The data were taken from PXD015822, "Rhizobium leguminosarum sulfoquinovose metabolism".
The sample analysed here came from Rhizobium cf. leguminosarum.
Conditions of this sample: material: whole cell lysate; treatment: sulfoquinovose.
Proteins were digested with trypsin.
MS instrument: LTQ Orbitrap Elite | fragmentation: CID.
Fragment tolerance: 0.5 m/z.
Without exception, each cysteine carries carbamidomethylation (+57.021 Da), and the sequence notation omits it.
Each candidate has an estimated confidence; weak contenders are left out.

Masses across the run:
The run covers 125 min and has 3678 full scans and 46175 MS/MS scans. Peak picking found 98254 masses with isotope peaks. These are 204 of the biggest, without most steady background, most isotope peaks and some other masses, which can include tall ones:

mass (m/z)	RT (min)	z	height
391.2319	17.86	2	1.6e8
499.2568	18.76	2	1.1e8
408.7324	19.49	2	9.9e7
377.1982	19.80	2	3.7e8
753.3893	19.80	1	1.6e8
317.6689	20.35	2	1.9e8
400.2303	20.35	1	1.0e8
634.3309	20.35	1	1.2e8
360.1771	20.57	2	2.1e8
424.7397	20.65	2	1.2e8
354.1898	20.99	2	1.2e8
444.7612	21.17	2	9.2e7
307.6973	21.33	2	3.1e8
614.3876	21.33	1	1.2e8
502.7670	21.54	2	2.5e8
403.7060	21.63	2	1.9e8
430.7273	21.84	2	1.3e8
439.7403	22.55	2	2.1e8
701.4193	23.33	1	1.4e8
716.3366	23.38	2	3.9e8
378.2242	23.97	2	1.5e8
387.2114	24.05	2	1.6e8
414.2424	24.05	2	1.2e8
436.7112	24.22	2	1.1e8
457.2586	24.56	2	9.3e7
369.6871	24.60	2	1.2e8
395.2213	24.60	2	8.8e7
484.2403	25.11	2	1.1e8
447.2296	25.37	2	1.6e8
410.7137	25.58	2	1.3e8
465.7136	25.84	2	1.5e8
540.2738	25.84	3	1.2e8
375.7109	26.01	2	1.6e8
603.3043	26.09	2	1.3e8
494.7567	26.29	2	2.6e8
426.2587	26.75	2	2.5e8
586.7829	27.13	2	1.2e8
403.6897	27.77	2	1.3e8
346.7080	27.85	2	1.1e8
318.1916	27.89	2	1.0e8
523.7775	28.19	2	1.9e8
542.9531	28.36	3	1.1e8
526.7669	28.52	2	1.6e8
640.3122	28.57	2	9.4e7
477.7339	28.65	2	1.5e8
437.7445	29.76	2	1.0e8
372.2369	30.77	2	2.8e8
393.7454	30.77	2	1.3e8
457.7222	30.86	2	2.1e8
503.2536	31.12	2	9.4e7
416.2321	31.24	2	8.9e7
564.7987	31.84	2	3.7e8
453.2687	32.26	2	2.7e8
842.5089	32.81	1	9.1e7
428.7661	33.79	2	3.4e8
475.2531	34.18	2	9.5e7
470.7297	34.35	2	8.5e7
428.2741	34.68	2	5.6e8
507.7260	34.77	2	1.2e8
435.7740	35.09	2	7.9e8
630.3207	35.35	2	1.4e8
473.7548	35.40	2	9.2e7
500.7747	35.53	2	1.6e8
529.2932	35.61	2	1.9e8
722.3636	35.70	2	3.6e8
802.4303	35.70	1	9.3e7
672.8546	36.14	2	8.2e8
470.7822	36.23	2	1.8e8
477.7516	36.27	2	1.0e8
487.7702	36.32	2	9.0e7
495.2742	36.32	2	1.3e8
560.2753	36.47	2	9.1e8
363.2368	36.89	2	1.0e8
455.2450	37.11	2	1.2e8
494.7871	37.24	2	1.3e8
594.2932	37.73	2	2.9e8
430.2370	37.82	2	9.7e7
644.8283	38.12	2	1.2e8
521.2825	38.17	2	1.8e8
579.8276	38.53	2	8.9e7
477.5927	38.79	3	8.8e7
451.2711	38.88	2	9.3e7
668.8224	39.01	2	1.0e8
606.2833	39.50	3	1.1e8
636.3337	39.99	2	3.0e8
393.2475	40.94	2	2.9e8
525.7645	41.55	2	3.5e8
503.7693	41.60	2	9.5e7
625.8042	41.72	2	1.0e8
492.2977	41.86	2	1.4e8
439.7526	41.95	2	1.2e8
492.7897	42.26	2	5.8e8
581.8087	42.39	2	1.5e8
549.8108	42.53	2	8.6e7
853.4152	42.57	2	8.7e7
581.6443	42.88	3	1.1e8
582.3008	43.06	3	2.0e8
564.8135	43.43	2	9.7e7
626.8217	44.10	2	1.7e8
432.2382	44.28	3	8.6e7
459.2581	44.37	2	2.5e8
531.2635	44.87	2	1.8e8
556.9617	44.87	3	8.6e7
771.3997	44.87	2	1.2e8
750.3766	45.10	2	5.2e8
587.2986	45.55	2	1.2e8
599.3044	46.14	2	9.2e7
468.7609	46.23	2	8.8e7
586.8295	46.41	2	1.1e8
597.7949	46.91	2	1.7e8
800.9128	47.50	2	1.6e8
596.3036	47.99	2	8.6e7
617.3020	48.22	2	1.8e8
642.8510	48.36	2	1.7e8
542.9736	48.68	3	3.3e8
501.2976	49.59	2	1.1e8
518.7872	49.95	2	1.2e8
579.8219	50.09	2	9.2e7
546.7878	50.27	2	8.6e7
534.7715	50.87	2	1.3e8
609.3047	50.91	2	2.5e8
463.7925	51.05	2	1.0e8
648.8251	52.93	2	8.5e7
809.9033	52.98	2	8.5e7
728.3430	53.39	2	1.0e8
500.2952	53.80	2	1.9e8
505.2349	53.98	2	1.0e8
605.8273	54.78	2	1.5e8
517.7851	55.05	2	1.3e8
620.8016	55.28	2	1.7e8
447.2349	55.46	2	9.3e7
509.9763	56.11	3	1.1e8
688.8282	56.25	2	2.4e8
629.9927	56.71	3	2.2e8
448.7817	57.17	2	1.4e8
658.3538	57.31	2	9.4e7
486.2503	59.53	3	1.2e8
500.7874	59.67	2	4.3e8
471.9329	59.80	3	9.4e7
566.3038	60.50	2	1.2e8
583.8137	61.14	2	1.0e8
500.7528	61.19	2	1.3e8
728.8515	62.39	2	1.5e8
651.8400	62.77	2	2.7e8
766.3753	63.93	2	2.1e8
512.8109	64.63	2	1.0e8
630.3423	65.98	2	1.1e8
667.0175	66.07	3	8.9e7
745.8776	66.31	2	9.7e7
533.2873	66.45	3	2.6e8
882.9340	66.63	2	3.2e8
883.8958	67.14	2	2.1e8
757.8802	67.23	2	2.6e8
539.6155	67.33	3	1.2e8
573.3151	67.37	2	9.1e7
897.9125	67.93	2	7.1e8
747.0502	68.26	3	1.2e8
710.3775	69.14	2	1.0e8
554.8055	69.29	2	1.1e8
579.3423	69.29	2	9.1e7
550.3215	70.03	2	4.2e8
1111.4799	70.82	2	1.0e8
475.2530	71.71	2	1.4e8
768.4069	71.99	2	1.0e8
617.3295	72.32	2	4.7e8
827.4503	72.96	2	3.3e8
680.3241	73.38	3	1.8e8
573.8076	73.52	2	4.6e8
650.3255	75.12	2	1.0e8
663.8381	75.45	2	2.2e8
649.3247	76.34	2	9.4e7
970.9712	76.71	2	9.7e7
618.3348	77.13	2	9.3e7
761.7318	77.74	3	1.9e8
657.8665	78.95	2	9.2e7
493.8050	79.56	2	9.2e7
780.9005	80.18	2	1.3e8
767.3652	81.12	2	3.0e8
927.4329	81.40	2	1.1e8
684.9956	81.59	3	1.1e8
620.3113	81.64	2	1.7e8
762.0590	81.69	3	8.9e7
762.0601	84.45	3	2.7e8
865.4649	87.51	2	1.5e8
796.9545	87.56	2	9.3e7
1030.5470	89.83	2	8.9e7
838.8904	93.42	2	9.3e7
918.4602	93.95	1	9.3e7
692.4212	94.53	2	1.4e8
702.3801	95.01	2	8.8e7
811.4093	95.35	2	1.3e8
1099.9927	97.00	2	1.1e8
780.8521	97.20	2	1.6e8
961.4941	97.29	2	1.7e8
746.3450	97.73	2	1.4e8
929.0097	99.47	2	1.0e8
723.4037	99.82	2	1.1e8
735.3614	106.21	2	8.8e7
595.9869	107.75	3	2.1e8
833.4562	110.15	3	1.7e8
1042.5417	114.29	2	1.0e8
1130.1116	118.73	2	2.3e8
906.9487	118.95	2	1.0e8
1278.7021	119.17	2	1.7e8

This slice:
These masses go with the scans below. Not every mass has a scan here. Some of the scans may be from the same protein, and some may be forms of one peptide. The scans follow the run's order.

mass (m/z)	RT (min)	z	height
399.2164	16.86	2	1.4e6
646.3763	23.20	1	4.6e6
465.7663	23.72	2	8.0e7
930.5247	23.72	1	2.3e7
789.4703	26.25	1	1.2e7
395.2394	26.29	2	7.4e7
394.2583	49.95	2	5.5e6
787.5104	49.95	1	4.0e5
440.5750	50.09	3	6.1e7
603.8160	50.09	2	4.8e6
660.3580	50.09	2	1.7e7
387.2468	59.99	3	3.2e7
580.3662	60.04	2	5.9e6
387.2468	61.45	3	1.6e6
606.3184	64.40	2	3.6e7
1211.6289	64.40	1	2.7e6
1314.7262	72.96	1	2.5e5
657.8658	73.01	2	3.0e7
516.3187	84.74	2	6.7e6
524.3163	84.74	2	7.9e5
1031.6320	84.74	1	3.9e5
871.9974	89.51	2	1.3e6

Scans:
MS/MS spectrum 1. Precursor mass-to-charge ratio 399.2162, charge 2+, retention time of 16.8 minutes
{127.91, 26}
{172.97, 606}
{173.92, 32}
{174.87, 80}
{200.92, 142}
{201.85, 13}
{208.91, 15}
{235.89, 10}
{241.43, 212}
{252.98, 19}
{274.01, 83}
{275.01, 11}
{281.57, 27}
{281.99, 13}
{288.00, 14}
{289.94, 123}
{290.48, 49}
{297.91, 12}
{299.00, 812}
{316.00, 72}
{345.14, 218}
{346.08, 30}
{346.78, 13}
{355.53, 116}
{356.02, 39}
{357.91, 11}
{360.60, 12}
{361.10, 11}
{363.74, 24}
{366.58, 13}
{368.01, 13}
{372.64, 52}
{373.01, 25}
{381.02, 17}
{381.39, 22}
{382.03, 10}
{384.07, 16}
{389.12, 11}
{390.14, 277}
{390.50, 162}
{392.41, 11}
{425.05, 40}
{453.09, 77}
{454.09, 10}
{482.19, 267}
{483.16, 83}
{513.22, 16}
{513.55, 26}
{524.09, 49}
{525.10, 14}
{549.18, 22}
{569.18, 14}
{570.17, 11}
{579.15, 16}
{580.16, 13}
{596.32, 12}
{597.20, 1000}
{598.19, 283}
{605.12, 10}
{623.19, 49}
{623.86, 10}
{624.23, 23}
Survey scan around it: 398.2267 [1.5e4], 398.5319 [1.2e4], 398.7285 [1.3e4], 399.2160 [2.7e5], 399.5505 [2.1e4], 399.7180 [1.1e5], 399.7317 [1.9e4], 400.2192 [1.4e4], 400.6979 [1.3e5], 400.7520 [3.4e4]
Sequences that fit: {"SIDHAVR": "99%"}
Peak assignments:
- a2, 172.97
- y1, 174.87
- b2, 200.92
- y4++, 241.43
- y2, 274.01
- y5++, 299.00
- b3, 316.00
- y3, 345.14
- y6++, 355.53
- prec-H2O++, 390.14
- a4, 425.05
- b4, 453.09
- b4 isotope, 454.09
- y4, 482.19
- y4 isotope, 483.16
- b5, 524.09
- b5 isotope, 525.10
- y5, 597.20
- y5 isotope, 598.19
- b6, 623.19

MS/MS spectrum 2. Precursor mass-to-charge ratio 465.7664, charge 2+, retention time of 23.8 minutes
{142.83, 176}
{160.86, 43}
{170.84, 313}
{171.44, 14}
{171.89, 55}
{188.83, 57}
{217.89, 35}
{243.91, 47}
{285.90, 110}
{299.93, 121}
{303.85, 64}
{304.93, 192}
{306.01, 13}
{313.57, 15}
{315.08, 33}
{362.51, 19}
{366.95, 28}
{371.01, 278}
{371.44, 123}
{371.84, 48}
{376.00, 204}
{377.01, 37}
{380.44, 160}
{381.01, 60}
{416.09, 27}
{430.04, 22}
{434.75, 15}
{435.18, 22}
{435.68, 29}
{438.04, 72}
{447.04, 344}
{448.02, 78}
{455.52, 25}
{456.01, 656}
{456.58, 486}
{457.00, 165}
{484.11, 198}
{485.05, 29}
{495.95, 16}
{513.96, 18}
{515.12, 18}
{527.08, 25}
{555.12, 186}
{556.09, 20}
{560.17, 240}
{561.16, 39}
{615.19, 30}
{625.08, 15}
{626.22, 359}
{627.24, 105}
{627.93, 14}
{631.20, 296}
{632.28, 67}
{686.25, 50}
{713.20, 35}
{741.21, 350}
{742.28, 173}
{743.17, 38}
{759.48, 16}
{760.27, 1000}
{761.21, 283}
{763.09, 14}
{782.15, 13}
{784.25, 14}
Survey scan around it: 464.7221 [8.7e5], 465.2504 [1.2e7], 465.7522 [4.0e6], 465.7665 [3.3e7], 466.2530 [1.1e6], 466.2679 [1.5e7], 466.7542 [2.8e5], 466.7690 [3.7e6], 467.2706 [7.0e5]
Sequences that fit: {"AVEAIAASAK": "99%"}
Peak assignments:
- a2, 142.83
- b2, 170.84
- y2, 217.89
- b3, 299.93
- y3, 304.93
- b4, 371.01
- y4, 376.00
- y4 isotope, 377.01
- y8++, 380.44
- y5, 447.04
- y5 isotope, 448.02
- prec-H2O++, 456.58
- b5, 484.11
- b5 isotope, 485.05
- b6, 555.12
- b6 isotope, 556.09
- y6, 560.17
- y6 isotope, 561.16
- b7, 626.22
- b7 isotope, 627.24
- y7, 631.20
- y7 isotope, 632.28
- b8, 713.20
- y8, 760.27
- y8 isotope, 761.21
- b9, 784.25

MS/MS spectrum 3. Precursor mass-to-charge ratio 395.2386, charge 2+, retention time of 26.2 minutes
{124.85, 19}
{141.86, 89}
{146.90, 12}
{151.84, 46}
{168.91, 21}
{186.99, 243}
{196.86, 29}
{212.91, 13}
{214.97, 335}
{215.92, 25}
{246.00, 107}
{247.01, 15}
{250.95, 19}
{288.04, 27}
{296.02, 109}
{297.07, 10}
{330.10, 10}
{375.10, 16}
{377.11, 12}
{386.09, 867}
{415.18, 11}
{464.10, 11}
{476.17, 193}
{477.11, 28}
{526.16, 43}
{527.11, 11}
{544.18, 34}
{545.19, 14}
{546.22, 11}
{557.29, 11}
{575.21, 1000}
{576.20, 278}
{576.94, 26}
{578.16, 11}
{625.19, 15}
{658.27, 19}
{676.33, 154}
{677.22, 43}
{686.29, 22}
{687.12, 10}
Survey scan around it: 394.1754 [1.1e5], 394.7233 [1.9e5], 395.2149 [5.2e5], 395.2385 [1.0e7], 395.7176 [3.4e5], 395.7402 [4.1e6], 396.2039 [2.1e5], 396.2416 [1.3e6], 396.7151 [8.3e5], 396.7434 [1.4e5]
Sequences that fit: {"LTVTEVK": "99%"}
Peak assignments:
- a2, 186.99
- b2, 214.97
- y2, 246.00
- y5++, 288.04
- b3-H2O, 296.02
- prec-H2O++, 386.09
- y4, 476.17
- y4 isotope, 477.11
- b5-H2O, 526.16
- b5-H2O isotope, 527.11
- b5, 544.18
- b5 isotope, 545.19
- y5, 575.21
- y5 isotope, 576.20
- y6, 676.33
- y6 isotope, 677.22

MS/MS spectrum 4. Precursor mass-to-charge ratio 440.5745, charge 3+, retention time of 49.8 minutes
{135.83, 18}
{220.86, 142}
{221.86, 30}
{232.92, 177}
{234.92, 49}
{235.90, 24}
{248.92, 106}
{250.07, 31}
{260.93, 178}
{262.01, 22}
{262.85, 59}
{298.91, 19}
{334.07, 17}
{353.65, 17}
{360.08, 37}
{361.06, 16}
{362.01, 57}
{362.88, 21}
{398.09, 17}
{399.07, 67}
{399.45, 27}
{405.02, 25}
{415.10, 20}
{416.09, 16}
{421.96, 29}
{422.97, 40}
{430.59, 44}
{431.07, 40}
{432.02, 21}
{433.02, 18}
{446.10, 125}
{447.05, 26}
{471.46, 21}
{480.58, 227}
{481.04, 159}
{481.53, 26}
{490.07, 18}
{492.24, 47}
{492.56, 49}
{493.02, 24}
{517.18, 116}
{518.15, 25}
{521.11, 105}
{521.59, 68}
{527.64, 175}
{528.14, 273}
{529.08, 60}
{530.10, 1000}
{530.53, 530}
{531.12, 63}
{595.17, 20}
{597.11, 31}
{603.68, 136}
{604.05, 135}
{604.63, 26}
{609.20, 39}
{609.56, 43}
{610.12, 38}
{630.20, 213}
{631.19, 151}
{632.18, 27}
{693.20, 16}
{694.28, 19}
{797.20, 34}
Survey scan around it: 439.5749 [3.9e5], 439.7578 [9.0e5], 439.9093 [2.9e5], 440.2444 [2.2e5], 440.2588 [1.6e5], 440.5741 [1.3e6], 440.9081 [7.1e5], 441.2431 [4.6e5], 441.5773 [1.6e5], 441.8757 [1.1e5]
Sequences that fit: {"IFVYSIDHAVR": "98%"}
Peak assignments:
- b3, 360.08
- y7++, 399.45
- y8++, 480.58
- y9++, 530.10
- y10++, 603.68

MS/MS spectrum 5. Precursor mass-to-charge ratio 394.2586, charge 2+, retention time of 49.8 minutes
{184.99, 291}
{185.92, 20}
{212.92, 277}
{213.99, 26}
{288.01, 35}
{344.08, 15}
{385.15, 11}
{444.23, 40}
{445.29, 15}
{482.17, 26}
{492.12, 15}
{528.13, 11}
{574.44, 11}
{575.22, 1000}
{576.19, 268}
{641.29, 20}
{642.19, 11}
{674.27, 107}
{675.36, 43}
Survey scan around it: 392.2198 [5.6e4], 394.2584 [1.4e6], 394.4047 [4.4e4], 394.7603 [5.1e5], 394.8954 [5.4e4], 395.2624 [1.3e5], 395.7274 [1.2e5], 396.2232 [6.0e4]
Sequences that fit: {"IVMAIIK": "99%"}
Peak assignments:
- a2, 184.99
- b2, 212.92
- y5++, 288.01
- b3, 344.08
- y4, 444.23
- y4 isotope, 445.29
- y5, 575.22
- y5 isotope, 576.19
- b6, 641.29
- b6 isotope, 642.19
- y6, 674.27
- y6 isotope, 675.36

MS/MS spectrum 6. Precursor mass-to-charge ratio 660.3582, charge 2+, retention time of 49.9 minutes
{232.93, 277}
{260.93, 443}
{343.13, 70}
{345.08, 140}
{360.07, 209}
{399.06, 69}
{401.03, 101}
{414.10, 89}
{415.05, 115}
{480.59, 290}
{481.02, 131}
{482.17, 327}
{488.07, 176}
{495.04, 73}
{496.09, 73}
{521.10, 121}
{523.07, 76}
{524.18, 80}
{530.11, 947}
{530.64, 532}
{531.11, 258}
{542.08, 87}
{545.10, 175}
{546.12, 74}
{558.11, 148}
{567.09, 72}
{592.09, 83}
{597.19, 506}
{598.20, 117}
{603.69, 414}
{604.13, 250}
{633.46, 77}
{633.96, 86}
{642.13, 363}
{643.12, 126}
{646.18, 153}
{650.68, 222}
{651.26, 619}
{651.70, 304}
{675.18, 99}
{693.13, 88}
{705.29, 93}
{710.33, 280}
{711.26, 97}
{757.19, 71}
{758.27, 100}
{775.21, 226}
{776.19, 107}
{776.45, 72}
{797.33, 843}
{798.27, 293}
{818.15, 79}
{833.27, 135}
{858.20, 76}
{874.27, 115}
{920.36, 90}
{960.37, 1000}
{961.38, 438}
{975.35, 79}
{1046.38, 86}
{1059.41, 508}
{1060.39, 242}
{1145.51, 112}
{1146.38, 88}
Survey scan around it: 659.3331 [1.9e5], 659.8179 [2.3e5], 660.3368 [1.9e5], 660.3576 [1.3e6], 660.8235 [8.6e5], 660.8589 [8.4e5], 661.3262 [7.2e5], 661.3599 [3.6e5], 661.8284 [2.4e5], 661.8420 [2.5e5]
The same neutral mass as scan 4, at another charge and at about the same time. The peaks in common include that scan's b3, y7++, y8++, y9++ and y10++.
Sequences that fit: {"IFVYSIDHAVR": "99%"}
Peak assignments:
- b2, 260.93
- b3-NH3, 343.13
- y3, 345.08
- b3, 360.07
- y7++, 399.06
- y8++, 480.59
- y4, 482.17
- a4, 495.04
- b4, 523.07
- y9++, 530.11
- y5, 597.19
- y5 isotope, 598.20
- y10++, 603.69
- prec-H2O++, 651.26
- b6-H2O, 705.29
- y6, 710.33
- y6 isotope, 711.26
- y7, 797.33
- y7 isotope, 798.27
- y8, 960.37
- y8 isotope, 961.38
- b8, 975.35
- b9, 1046.38
- y9, 1059.41
- y9 isotope, 1060.39
- b10, 1145.51
- b10 isotope, 1146.38

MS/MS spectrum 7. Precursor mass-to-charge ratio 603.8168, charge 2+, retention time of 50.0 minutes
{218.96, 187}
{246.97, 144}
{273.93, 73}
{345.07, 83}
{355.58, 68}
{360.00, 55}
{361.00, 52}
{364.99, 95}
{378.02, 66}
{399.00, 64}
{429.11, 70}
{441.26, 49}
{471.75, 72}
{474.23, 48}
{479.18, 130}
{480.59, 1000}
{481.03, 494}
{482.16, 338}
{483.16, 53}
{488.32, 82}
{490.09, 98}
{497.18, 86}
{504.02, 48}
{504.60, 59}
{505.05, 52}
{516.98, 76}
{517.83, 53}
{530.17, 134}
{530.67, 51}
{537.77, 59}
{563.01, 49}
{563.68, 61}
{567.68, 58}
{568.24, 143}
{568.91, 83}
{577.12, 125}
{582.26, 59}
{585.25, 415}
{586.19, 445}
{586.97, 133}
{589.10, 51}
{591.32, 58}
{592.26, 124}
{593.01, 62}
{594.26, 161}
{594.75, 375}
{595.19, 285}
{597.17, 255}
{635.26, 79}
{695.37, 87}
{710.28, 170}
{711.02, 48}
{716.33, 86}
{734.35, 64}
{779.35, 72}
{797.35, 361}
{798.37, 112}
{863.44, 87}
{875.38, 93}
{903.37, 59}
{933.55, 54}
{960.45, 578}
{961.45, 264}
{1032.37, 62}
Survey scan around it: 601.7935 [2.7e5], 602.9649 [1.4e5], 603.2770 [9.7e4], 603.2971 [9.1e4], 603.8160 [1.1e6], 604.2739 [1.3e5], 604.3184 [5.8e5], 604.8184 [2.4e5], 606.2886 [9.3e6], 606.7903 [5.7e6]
Relative to scan 4, the neutral mass is about 113.08 Da lighter. The two peak together, so the shorter may have broken off the longer in the ion source. The peaks in common include scan 4's y8++ and y9++. Shifted by that mass: that scan's b3 to 246.97 (b2 here).
Sequences that fit: {"FVYSIDHAVR": "99%"}
Peak assignments:
- a2, 218.96
- b2, 246.97
- y3, 345.07
- y6++, 355.58
- b4-H2O, 479.18
- y8++, 480.59
- b4, 497.18
- y9++, 530.17
- a5, 582.26
- b5-H2O, 592.26
- prec-H2O++, 594.75
- y5, 597.17
- y6, 710.28
- y7-H2O, 779.35
- y7, 797.35
- y7 isotope, 798.37
- y8, 960.45
- y8 isotope, 961.45
- b9, 1032.37

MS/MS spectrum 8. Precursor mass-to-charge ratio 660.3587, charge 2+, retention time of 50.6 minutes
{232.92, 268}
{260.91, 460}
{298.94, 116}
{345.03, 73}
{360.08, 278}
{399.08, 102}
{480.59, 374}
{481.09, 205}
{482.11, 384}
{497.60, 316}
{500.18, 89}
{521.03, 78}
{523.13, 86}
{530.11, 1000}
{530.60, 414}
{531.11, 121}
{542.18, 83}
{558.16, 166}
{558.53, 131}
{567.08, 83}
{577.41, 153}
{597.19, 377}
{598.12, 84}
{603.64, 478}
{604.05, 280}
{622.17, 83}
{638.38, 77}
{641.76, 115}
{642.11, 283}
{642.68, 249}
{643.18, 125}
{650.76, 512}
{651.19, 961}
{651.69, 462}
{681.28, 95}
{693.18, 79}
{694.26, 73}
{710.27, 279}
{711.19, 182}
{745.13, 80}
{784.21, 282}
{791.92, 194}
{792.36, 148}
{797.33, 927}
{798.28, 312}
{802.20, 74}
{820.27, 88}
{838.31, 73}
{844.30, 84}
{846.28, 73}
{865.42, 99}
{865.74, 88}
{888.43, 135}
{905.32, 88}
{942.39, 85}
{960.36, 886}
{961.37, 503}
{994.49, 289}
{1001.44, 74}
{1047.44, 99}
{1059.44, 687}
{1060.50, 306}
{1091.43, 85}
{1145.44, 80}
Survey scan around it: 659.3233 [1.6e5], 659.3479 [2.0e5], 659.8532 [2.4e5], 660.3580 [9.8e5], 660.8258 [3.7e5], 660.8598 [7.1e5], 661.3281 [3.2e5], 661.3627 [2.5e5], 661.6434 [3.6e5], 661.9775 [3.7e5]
The same precursor as scan 6. Recurring here: that scan's y6, y7, y7++, y8, y8++, y9, y9++ and y10++.
Sequences that fit: {"IFVYSIDHAVR": "99%"}
Peak assignments:
- b2, 260.91
- y3, 345.03
- b3, 360.08
- y7++, 399.08
- y8++, 480.59
- y4, 482.11
- y9-H2O++, 521.03
- b4, 523.13
- y9++, 530.11
- y5, 597.19
- y5 isotope, 598.12
- y10++, 603.64
- prec-H2O++, 651.19
- y6-NH3, 693.18
- y6, 710.27
- y7, 797.33
- y7 isotope, 798.28
- b7-H2O, 820.27
- b7, 838.31
- y8-H2O, 942.39
- y8, 960.36
- y8 isotope, 961.37
- y9, 1059.44
- y9 isotope, 1060.50
- b10, 1145.44

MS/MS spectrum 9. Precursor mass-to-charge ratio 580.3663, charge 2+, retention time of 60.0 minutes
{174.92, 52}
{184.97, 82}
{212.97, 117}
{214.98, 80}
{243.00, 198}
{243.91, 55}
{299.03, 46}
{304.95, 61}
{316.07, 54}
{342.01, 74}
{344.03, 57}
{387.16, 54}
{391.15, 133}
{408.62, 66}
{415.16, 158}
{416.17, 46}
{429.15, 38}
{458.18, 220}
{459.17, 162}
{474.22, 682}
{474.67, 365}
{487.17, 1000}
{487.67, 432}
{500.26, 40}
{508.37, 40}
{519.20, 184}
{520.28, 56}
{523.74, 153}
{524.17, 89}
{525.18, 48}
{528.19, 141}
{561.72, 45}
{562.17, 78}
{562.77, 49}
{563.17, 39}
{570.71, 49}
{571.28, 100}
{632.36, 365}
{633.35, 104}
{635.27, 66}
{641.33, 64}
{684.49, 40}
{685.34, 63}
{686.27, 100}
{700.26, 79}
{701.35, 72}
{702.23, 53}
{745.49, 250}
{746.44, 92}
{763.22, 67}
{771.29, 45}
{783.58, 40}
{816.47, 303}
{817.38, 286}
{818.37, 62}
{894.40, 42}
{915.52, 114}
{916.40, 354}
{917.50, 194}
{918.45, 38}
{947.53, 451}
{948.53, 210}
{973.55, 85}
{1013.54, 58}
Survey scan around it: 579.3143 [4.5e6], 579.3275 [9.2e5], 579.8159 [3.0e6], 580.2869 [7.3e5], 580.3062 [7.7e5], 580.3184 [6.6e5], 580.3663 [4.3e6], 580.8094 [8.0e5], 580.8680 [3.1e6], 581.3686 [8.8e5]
Against scan 5, the neutral mass is about 372.22 Da heavier. The peaks in common include that scan's b2, b3 and b6. Shifted by that mass, divided by the ion's charge: that scan's y4 to 816.47 (y7 here), y5 to 947.53 (y8 here), y5++ to 474.22 (y8++ here).
Sequences that fit: {"IVMAIIKPFK": "99%"}
Peak assignments:
- a2, 184.97
- b2, 212.97
- a3, 316.07
- b3, 344.03
- a4, 387.16
- y3, 391.15
- b4, 415.16
- b4 isotope, 416.17
- y8++, 474.22
- a5, 500.26
- y4, 519.20
- y4 isotope, 520.28
- y9++, 523.74
- b5, 528.19
- prec-H2O++, 571.28
- y5, 632.36
- y5 isotope, 633.35
- b6, 641.33
- y6, 745.49
- y6 isotope, 746.44
- y7, 816.47
- y8, 947.53
- y8 isotope, 948.53
- b9, 1013.54

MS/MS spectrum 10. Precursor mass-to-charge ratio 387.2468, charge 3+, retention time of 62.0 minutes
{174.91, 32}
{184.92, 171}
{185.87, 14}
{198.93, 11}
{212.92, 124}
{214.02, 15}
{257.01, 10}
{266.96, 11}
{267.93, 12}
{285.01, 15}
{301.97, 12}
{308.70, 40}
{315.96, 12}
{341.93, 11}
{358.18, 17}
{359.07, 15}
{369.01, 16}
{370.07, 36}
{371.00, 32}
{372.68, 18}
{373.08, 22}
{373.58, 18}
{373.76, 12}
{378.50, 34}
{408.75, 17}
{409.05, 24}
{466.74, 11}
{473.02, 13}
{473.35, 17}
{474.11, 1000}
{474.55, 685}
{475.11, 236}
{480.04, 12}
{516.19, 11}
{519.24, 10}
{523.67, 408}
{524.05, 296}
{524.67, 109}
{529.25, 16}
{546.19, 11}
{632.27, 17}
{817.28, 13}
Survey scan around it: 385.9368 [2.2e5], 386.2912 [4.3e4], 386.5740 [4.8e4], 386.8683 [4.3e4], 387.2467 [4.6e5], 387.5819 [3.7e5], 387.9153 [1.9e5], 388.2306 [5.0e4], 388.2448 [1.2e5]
Same neutral mass as scan 9, in a different charge state, but 2 min later. Shared peaks include that scan's b2, y8++ and y9++.
Sequences that fit: {"IVMAIIKPFK": "99%"}
Peak assignments:
- a2, 184.92
- b2, 212.92
- y7++, 409.05
- y8++, 474.11
- y9++, 523.67

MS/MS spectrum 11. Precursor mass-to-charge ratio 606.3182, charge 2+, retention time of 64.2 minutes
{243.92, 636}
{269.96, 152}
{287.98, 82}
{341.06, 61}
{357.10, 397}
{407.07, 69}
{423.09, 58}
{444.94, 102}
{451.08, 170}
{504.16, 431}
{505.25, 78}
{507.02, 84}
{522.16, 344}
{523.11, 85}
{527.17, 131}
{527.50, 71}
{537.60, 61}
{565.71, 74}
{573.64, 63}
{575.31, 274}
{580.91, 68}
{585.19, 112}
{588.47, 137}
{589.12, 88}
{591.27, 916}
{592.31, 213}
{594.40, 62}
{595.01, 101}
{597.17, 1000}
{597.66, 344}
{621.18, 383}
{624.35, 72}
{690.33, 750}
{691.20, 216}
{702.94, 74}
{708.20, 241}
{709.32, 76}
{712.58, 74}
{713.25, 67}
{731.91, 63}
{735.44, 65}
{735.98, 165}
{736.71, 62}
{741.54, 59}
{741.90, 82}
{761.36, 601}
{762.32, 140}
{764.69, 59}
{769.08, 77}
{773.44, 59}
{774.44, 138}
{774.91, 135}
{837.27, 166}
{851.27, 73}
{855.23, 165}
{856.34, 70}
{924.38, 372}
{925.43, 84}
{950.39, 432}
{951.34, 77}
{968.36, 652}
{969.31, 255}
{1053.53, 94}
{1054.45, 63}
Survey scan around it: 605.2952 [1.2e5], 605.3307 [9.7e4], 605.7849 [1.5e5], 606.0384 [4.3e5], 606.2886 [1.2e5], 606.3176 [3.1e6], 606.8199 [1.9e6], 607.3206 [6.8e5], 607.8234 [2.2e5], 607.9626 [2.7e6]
Sequences that fit: {"GTEYAVSFLPK": "99%"}
Peak assignments:
- y2, 243.92
- b3-H2O, 269.96
- b3, 287.98
- y3, 357.10
- a4, 423.09
- b4, 451.08
- y4, 504.16
- y4 isotope, 505.25
- b5, 522.16
- b5 isotope, 523.11
- y9++, 527.17
- y5, 591.27
- y5 isotope, 592.31
- prec-H2O++, 597.17
- b6, 621.18
- y6, 690.33
- y6 isotope, 691.20
- b7, 708.20
- b7 isotope, 709.32
- y7, 761.36
- y7 isotope, 762.32
- b8-H2O, 837.27
- b8, 855.23
- b8 isotope, 856.34
- y8, 924.38
- y8 isotope, 925.43
- b9-H2O, 950.39
- b9-H2O isotope, 951.34
- b9, 968.36
- b9 isotope, 969.31
- y9, 1053.53
- y9 isotope, 1054.45

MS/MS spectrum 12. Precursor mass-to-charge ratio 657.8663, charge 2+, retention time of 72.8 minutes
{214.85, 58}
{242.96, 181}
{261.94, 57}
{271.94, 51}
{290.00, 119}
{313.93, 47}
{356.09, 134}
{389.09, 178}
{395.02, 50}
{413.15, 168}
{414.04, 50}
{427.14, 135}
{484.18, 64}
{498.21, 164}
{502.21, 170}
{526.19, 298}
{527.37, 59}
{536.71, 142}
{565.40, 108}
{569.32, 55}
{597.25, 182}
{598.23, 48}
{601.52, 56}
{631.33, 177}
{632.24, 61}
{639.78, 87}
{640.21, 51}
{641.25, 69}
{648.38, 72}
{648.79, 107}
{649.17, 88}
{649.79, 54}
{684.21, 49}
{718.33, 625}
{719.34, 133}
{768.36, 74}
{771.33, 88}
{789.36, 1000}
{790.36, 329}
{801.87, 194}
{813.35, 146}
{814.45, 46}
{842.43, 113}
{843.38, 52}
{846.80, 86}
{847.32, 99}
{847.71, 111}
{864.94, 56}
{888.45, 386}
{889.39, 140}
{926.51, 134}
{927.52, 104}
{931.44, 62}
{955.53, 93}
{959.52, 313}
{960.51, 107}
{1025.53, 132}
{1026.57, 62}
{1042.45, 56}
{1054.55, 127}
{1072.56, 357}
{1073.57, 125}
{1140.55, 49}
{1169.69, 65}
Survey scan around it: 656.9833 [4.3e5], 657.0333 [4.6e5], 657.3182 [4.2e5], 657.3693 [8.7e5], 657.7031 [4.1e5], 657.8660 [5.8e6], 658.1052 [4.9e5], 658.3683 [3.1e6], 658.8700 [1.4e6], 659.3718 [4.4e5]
Sequences that fit: {"IEIAVASELVDR": "99%"}
Peak assignments:
- b2, 242.96
- y2, 290.00
- b3, 356.09
- y3, 389.09
- b4, 427.14
- y4-H2O, 484.18
- a5, 498.21
- y4, 502.21
- b5, 526.19
- b5 isotope, 527.37
- y10++, 536.71
- a6, 569.32
- b6, 597.25
- b6 isotope, 598.23
- y5, 631.33
- y5 isotope, 632.24
- prec-H2O++, 648.79
- b7, 684.21
- y6, 718.33
- y6 isotope, 719.34
- y7-H2O, 771.33
- y7, 789.36
- y7 isotope, 790.36
- b8, 813.35
- b8 isotope, 814.45
- y8, 888.45
- y8 isotope, 889.39
- b9, 926.51
- y9, 959.52
- y9 isotope, 960.51
- b10, 1025.53
- b10 isotope, 1026.57
- y10-H2O, 1054.55
- y10, 1072.56
- y10 isotope, 1073.57
- b11, 1140.55

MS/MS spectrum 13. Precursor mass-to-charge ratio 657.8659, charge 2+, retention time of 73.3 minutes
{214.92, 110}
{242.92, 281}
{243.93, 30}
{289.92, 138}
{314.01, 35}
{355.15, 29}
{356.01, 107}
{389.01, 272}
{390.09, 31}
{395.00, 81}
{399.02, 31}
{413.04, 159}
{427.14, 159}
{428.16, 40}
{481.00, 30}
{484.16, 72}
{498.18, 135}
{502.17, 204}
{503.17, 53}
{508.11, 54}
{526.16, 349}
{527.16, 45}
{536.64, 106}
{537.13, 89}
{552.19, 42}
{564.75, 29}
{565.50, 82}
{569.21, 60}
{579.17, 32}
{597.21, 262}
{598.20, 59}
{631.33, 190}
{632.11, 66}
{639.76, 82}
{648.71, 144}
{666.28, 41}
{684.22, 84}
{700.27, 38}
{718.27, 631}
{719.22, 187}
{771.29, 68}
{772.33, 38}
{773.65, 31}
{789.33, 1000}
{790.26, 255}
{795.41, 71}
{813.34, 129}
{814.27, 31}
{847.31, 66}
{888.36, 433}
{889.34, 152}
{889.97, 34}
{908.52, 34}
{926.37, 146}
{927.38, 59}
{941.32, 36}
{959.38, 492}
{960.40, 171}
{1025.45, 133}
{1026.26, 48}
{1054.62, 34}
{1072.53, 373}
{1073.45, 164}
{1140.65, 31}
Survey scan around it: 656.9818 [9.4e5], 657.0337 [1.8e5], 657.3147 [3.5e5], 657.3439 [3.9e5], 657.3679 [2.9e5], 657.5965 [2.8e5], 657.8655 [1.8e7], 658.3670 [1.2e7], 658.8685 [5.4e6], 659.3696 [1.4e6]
Same precursor as scan 12. Shared peaks include scan 12's y4, y5, y6, y7, y8, y9, y10 and y10++.
Sequences that fit: {"IEIAVASELVDR": "99%"}
Peak assignments:
- a2, 214.92
- b2, 242.92
- y2, 289.92
- b3, 356.01
- y3, 389.01
- y3 isotope, 390.09
- y7++, 395.00
- b4, 427.14
- b4 isotope, 428.16
- y4-H2O, 484.16
- a5, 498.18
- y4, 502.17
- y4 isotope, 503.17
- b5-H2O, 508.11
- b5, 526.16
- b5 isotope, 527.16
- y10++, 536.64
- a6, 569.21
- b6-H2O, 579.17
- b6, 597.21
- b6 isotope, 598.20
- y5, 631.33
- prec-H2O++, 648.71
- b7-H2O, 666.28
- b7, 684.22
- y6-H2O, 700.27
- y6, 718.27
- y6 isotope, 719.22
- y7-H2O, 771.29
- y7, 789.33
- y7 isotope, 790.26
- b8-H2O, 795.41
- b8, 813.34
- b8 isotope, 814.27
- y8, 888.36
- y8 isotope, 889.34
- b9-H2O, 908.52
- b9, 926.37
- b9 isotope, 927.38
- y9-H2O, 941.32
- y9, 959.38
- y9 isotope, 960.40
- b10, 1025.45
- b10 isotope, 1026.26
- y10, 1072.53
- y10 isotope, 1073.45

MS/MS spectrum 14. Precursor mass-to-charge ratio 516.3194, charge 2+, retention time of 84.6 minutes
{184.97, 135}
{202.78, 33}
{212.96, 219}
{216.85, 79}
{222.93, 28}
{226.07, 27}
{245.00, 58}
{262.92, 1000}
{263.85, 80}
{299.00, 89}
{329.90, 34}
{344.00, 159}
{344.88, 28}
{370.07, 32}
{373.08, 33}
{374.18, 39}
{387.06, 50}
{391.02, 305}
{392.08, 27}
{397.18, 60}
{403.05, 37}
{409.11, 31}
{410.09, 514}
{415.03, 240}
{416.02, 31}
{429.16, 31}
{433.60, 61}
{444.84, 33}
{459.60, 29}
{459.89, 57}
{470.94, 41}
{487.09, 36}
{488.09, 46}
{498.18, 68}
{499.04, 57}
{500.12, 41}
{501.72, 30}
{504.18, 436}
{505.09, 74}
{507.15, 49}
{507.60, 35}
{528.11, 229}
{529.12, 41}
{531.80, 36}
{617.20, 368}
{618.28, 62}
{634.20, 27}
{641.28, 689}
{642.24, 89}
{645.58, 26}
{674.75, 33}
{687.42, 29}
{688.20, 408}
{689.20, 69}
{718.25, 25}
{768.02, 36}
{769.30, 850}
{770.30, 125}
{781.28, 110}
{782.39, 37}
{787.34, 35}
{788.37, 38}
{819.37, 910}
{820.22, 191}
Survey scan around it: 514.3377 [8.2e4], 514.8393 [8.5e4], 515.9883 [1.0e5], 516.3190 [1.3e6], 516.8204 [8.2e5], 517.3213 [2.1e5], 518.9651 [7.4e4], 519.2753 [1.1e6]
Relative to scan 9, this peptide measures about 128.09 Da lighter. Shared peaks include that scan's b2, b3, b4, b5 and b6. Shifted by that mass: scan 9's y3 to 262.92 (y2 here), y4 to 391.02 (y3 here), y5 to 504.18 (y4 here), y6 to 617.20 (y5 here), y7 to 688.20 (y6 here).
Sequences that fit: {"IVMAIIKPF": "99%"}
Peak assignments:
- a2, 184.97
- b2, 212.96
- y2, 262.92
- b3, 344.00
- y3-H2O, 373.08
- a4, 387.06
- y3, 391.02
- y3 isotope, 392.08
- y7++, 410.09
- b4, 415.03
- b4 isotope, 416.02
- y4-NH3, 487.09
- y4, 504.18
- y4 isotope, 505.09
- b5, 528.11
- b5 isotope, 529.12
- y5, 617.20
- y5 isotope, 618.28
- b6, 641.28
- b6 isotope, 642.24
- y6, 688.20
- y6 isotope, 689.20
- b7, 769.30
- b7 isotope, 770.30
- y7, 819.37
- y7 isotope, 820.22

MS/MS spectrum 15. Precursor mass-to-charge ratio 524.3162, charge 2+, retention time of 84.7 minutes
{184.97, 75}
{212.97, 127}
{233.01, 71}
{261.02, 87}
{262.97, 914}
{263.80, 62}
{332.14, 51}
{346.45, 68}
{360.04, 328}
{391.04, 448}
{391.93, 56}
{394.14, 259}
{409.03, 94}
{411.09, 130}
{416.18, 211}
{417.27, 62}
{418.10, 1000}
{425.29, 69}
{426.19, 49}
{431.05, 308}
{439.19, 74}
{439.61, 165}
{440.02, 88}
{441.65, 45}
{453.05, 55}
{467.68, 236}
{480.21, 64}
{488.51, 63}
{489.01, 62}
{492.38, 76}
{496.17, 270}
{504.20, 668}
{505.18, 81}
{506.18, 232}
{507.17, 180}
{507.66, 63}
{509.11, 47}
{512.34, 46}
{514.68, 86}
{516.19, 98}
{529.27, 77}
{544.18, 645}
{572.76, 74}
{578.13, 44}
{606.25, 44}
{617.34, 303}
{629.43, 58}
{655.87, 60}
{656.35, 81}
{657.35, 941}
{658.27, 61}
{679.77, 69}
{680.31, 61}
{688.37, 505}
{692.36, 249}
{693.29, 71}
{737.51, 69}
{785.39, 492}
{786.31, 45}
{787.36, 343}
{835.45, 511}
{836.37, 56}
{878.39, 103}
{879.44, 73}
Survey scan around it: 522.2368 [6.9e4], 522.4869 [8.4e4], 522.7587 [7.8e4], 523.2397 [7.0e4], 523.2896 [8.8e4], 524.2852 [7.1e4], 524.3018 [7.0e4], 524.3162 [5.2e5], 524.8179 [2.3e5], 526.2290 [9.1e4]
Relative to scan 14, the neutral mass is about 15.99 Da heavier. Recurring here: that scan's b2, y2, y3, y4, y5 and y6. Shifted by that mass: scan 14's b3 to 360.04, b4 to 431.05, b5 to 544.18, b6 to 657.35, b7 to 785.39.
Sequences that fit: {"IVM(+15.99)AIIKPF": "99%"}
Peak assignments:
- a2, 184.97
- b2, 212.97
- y2, 262.97
- a3, 332.14
- b3, 360.04
- y3, 391.04
- y3 isotope, 391.93
- y7++, 418.10
- b4, 431.05
- y8++, 467.68
- y4, 504.20
- y4 isotope, 505.18
- b5, 544.18
- y5, 617.34
- b6, 657.35
- b6 isotope, 658.27
- y6, 688.37
- b7, 785.39
- b7 isotope, 786.31
- y7, 835.45
- y7 isotope, 836.37

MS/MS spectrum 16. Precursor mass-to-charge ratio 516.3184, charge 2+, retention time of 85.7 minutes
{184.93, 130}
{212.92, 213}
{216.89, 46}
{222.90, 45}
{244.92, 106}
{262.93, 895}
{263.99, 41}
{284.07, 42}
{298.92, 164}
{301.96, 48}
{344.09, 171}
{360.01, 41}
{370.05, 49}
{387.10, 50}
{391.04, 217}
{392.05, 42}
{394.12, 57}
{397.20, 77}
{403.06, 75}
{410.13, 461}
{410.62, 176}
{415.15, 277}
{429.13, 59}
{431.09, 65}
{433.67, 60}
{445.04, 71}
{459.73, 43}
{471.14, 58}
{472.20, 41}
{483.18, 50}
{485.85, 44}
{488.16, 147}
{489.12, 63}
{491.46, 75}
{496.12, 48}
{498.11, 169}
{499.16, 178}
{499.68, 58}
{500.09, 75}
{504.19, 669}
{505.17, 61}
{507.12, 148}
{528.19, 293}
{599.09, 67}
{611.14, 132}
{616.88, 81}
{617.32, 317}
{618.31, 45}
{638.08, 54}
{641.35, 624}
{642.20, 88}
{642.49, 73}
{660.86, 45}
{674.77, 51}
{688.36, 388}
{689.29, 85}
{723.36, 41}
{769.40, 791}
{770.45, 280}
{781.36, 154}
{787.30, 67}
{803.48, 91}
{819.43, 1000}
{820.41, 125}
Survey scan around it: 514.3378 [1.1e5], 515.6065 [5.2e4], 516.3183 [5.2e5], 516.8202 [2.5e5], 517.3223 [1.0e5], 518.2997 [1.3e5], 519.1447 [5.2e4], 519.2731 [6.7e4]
The same precursor as scan 14. The peaks in common include scan 14's b7, y2, y3, y4, y5, y6, y7 and y7++.
Sequences that fit: {"IVMAIIKPF": "99%"}
Peak assignments:
- a2, 184.93
- b2, 212.92
- y2, 262.93
- b3, 344.09
- a4, 387.10
- y3, 391.04
- y3 isotope, 392.05
- b4-H2O, 397.20
- y7++, 410.13
- b4, 415.15
- y4, 504.19
- y4 isotope, 505.17
- prec-H2O++, 507.12
- b5, 528.19
- y5, 617.32
- y5 isotope, 618.31
- b6, 641.35
- b6 isotope, 642.20
- y6, 688.36
- y6 isotope, 689.29
- b7, 769.40
- b7 isotope, 770.45
- y7, 819.43
- y7 isotope, 820.41

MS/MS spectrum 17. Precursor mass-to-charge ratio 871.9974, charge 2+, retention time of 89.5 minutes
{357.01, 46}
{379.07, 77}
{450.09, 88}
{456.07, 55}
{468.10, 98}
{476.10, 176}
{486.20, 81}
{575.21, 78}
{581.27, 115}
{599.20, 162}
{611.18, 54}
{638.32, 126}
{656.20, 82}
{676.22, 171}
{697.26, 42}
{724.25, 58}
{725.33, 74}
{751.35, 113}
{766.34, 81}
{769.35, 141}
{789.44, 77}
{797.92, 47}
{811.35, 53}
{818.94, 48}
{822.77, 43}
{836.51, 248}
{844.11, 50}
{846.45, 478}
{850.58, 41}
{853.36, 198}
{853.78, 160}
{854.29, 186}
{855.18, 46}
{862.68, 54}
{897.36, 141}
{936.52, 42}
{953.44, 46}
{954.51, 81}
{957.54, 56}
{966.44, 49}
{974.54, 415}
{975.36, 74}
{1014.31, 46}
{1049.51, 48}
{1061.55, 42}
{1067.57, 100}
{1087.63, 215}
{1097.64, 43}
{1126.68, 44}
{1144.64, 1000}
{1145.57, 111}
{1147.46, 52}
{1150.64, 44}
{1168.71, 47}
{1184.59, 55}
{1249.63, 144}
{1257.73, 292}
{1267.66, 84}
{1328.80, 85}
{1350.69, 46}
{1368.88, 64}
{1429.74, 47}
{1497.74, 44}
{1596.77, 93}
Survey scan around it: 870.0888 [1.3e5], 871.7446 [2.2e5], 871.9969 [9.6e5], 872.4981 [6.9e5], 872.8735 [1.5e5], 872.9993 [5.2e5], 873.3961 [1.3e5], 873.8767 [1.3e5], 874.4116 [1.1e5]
Relative to scan 3, this peptide measures about 953.52 Da heavier. Recurring here: scan 3's y4, y5 and y6. Moved by the same mass: that scan's b2 to 1168.71 (b12 here), b5 to 1497.74 (b15 here).
Sequences that fit: {"EALTAIGIQGLTVTEVK": "99%"}
Peak assignments:
- b5-H2O, 468.10
- y4, 476.10
- b5, 486.20
- y5, 575.21
- b6-H2O, 581.27
- b6, 599.20
- b7-H2O, 638.32
- b7, 656.20
- y6, 676.22
- b8-H2O, 751.35
- b8, 769.35
- y7, 789.44
- y8, 846.45
- b9, 897.36
- b10-H2O, 936.52
- b10, 954.51
- y9-NH3, 957.54
- y9, 974.54
- y9 isotope, 975.36
- b11-H2O, 1049.51
- b11, 1067.57
- y10, 1087.63
- y11-H2O, 1126.68
- y11, 1144.64
- y11 isotope, 1145.57
- b12-H2O, 1150.64
- b12, 1168.71
- b13-H2O, 1249.63
- y12, 1257.73
- b13, 1267.66
- y13, 1328.80
- b14-H2O, 1350.69
- y14, 1429.74
- b15, 1497.74
- b16, 1596.77

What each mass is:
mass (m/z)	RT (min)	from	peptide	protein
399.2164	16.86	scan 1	SIDHAVR	glnK
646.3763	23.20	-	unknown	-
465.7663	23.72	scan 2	AVEAIAASAK	glnK
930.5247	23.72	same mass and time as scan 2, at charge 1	AVEAIAASAK	glnK
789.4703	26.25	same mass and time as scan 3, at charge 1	LTVTEVK	glnK
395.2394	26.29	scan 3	LTVTEVK	glnK
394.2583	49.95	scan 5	IVMAIIK	glnK
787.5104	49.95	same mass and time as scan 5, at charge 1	IVMAIIK	glnK
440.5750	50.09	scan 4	IFVYSIDHAVR	glnK
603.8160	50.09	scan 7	FVYSIDHAVR	glnK
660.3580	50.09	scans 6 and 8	IFVYSIDHAVR	glnK
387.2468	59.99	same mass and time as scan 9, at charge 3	IVMAIIKPFK	glnK
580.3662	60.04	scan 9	IVMAIIKPFK	glnK
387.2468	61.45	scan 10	IVMAIIKPFK	glnK
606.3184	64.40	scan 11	GTEYAVSFLPK	glnK
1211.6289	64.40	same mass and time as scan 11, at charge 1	GTEYAVSFLPK	glnK
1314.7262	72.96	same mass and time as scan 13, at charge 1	IEIAVASELVDR	glnK
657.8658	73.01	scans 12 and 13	IEIAVASELVDR	glnK
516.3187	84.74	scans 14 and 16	IVMAIIKPF	glnK
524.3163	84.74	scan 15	IVM(+15.99)AIIKPF	glnK
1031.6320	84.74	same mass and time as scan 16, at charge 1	IVMAIIKPF	glnK
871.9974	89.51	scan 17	EALTAIGIQGLTVTEVK	glnK

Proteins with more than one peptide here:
- Scans 1, 2, 3, 4, 5, 6, 7, 8, 9, 10, 11, 12, 13, 14, 15, 16 and 17: 11 peptides of Nitrogen regulatory protein P-II (glnK, A0A154IMA1, Rhizobium leguminosarum). These scans cover residues 7-16, 22-38, 52-62, 65-86 and 95-105 of its 116 residues.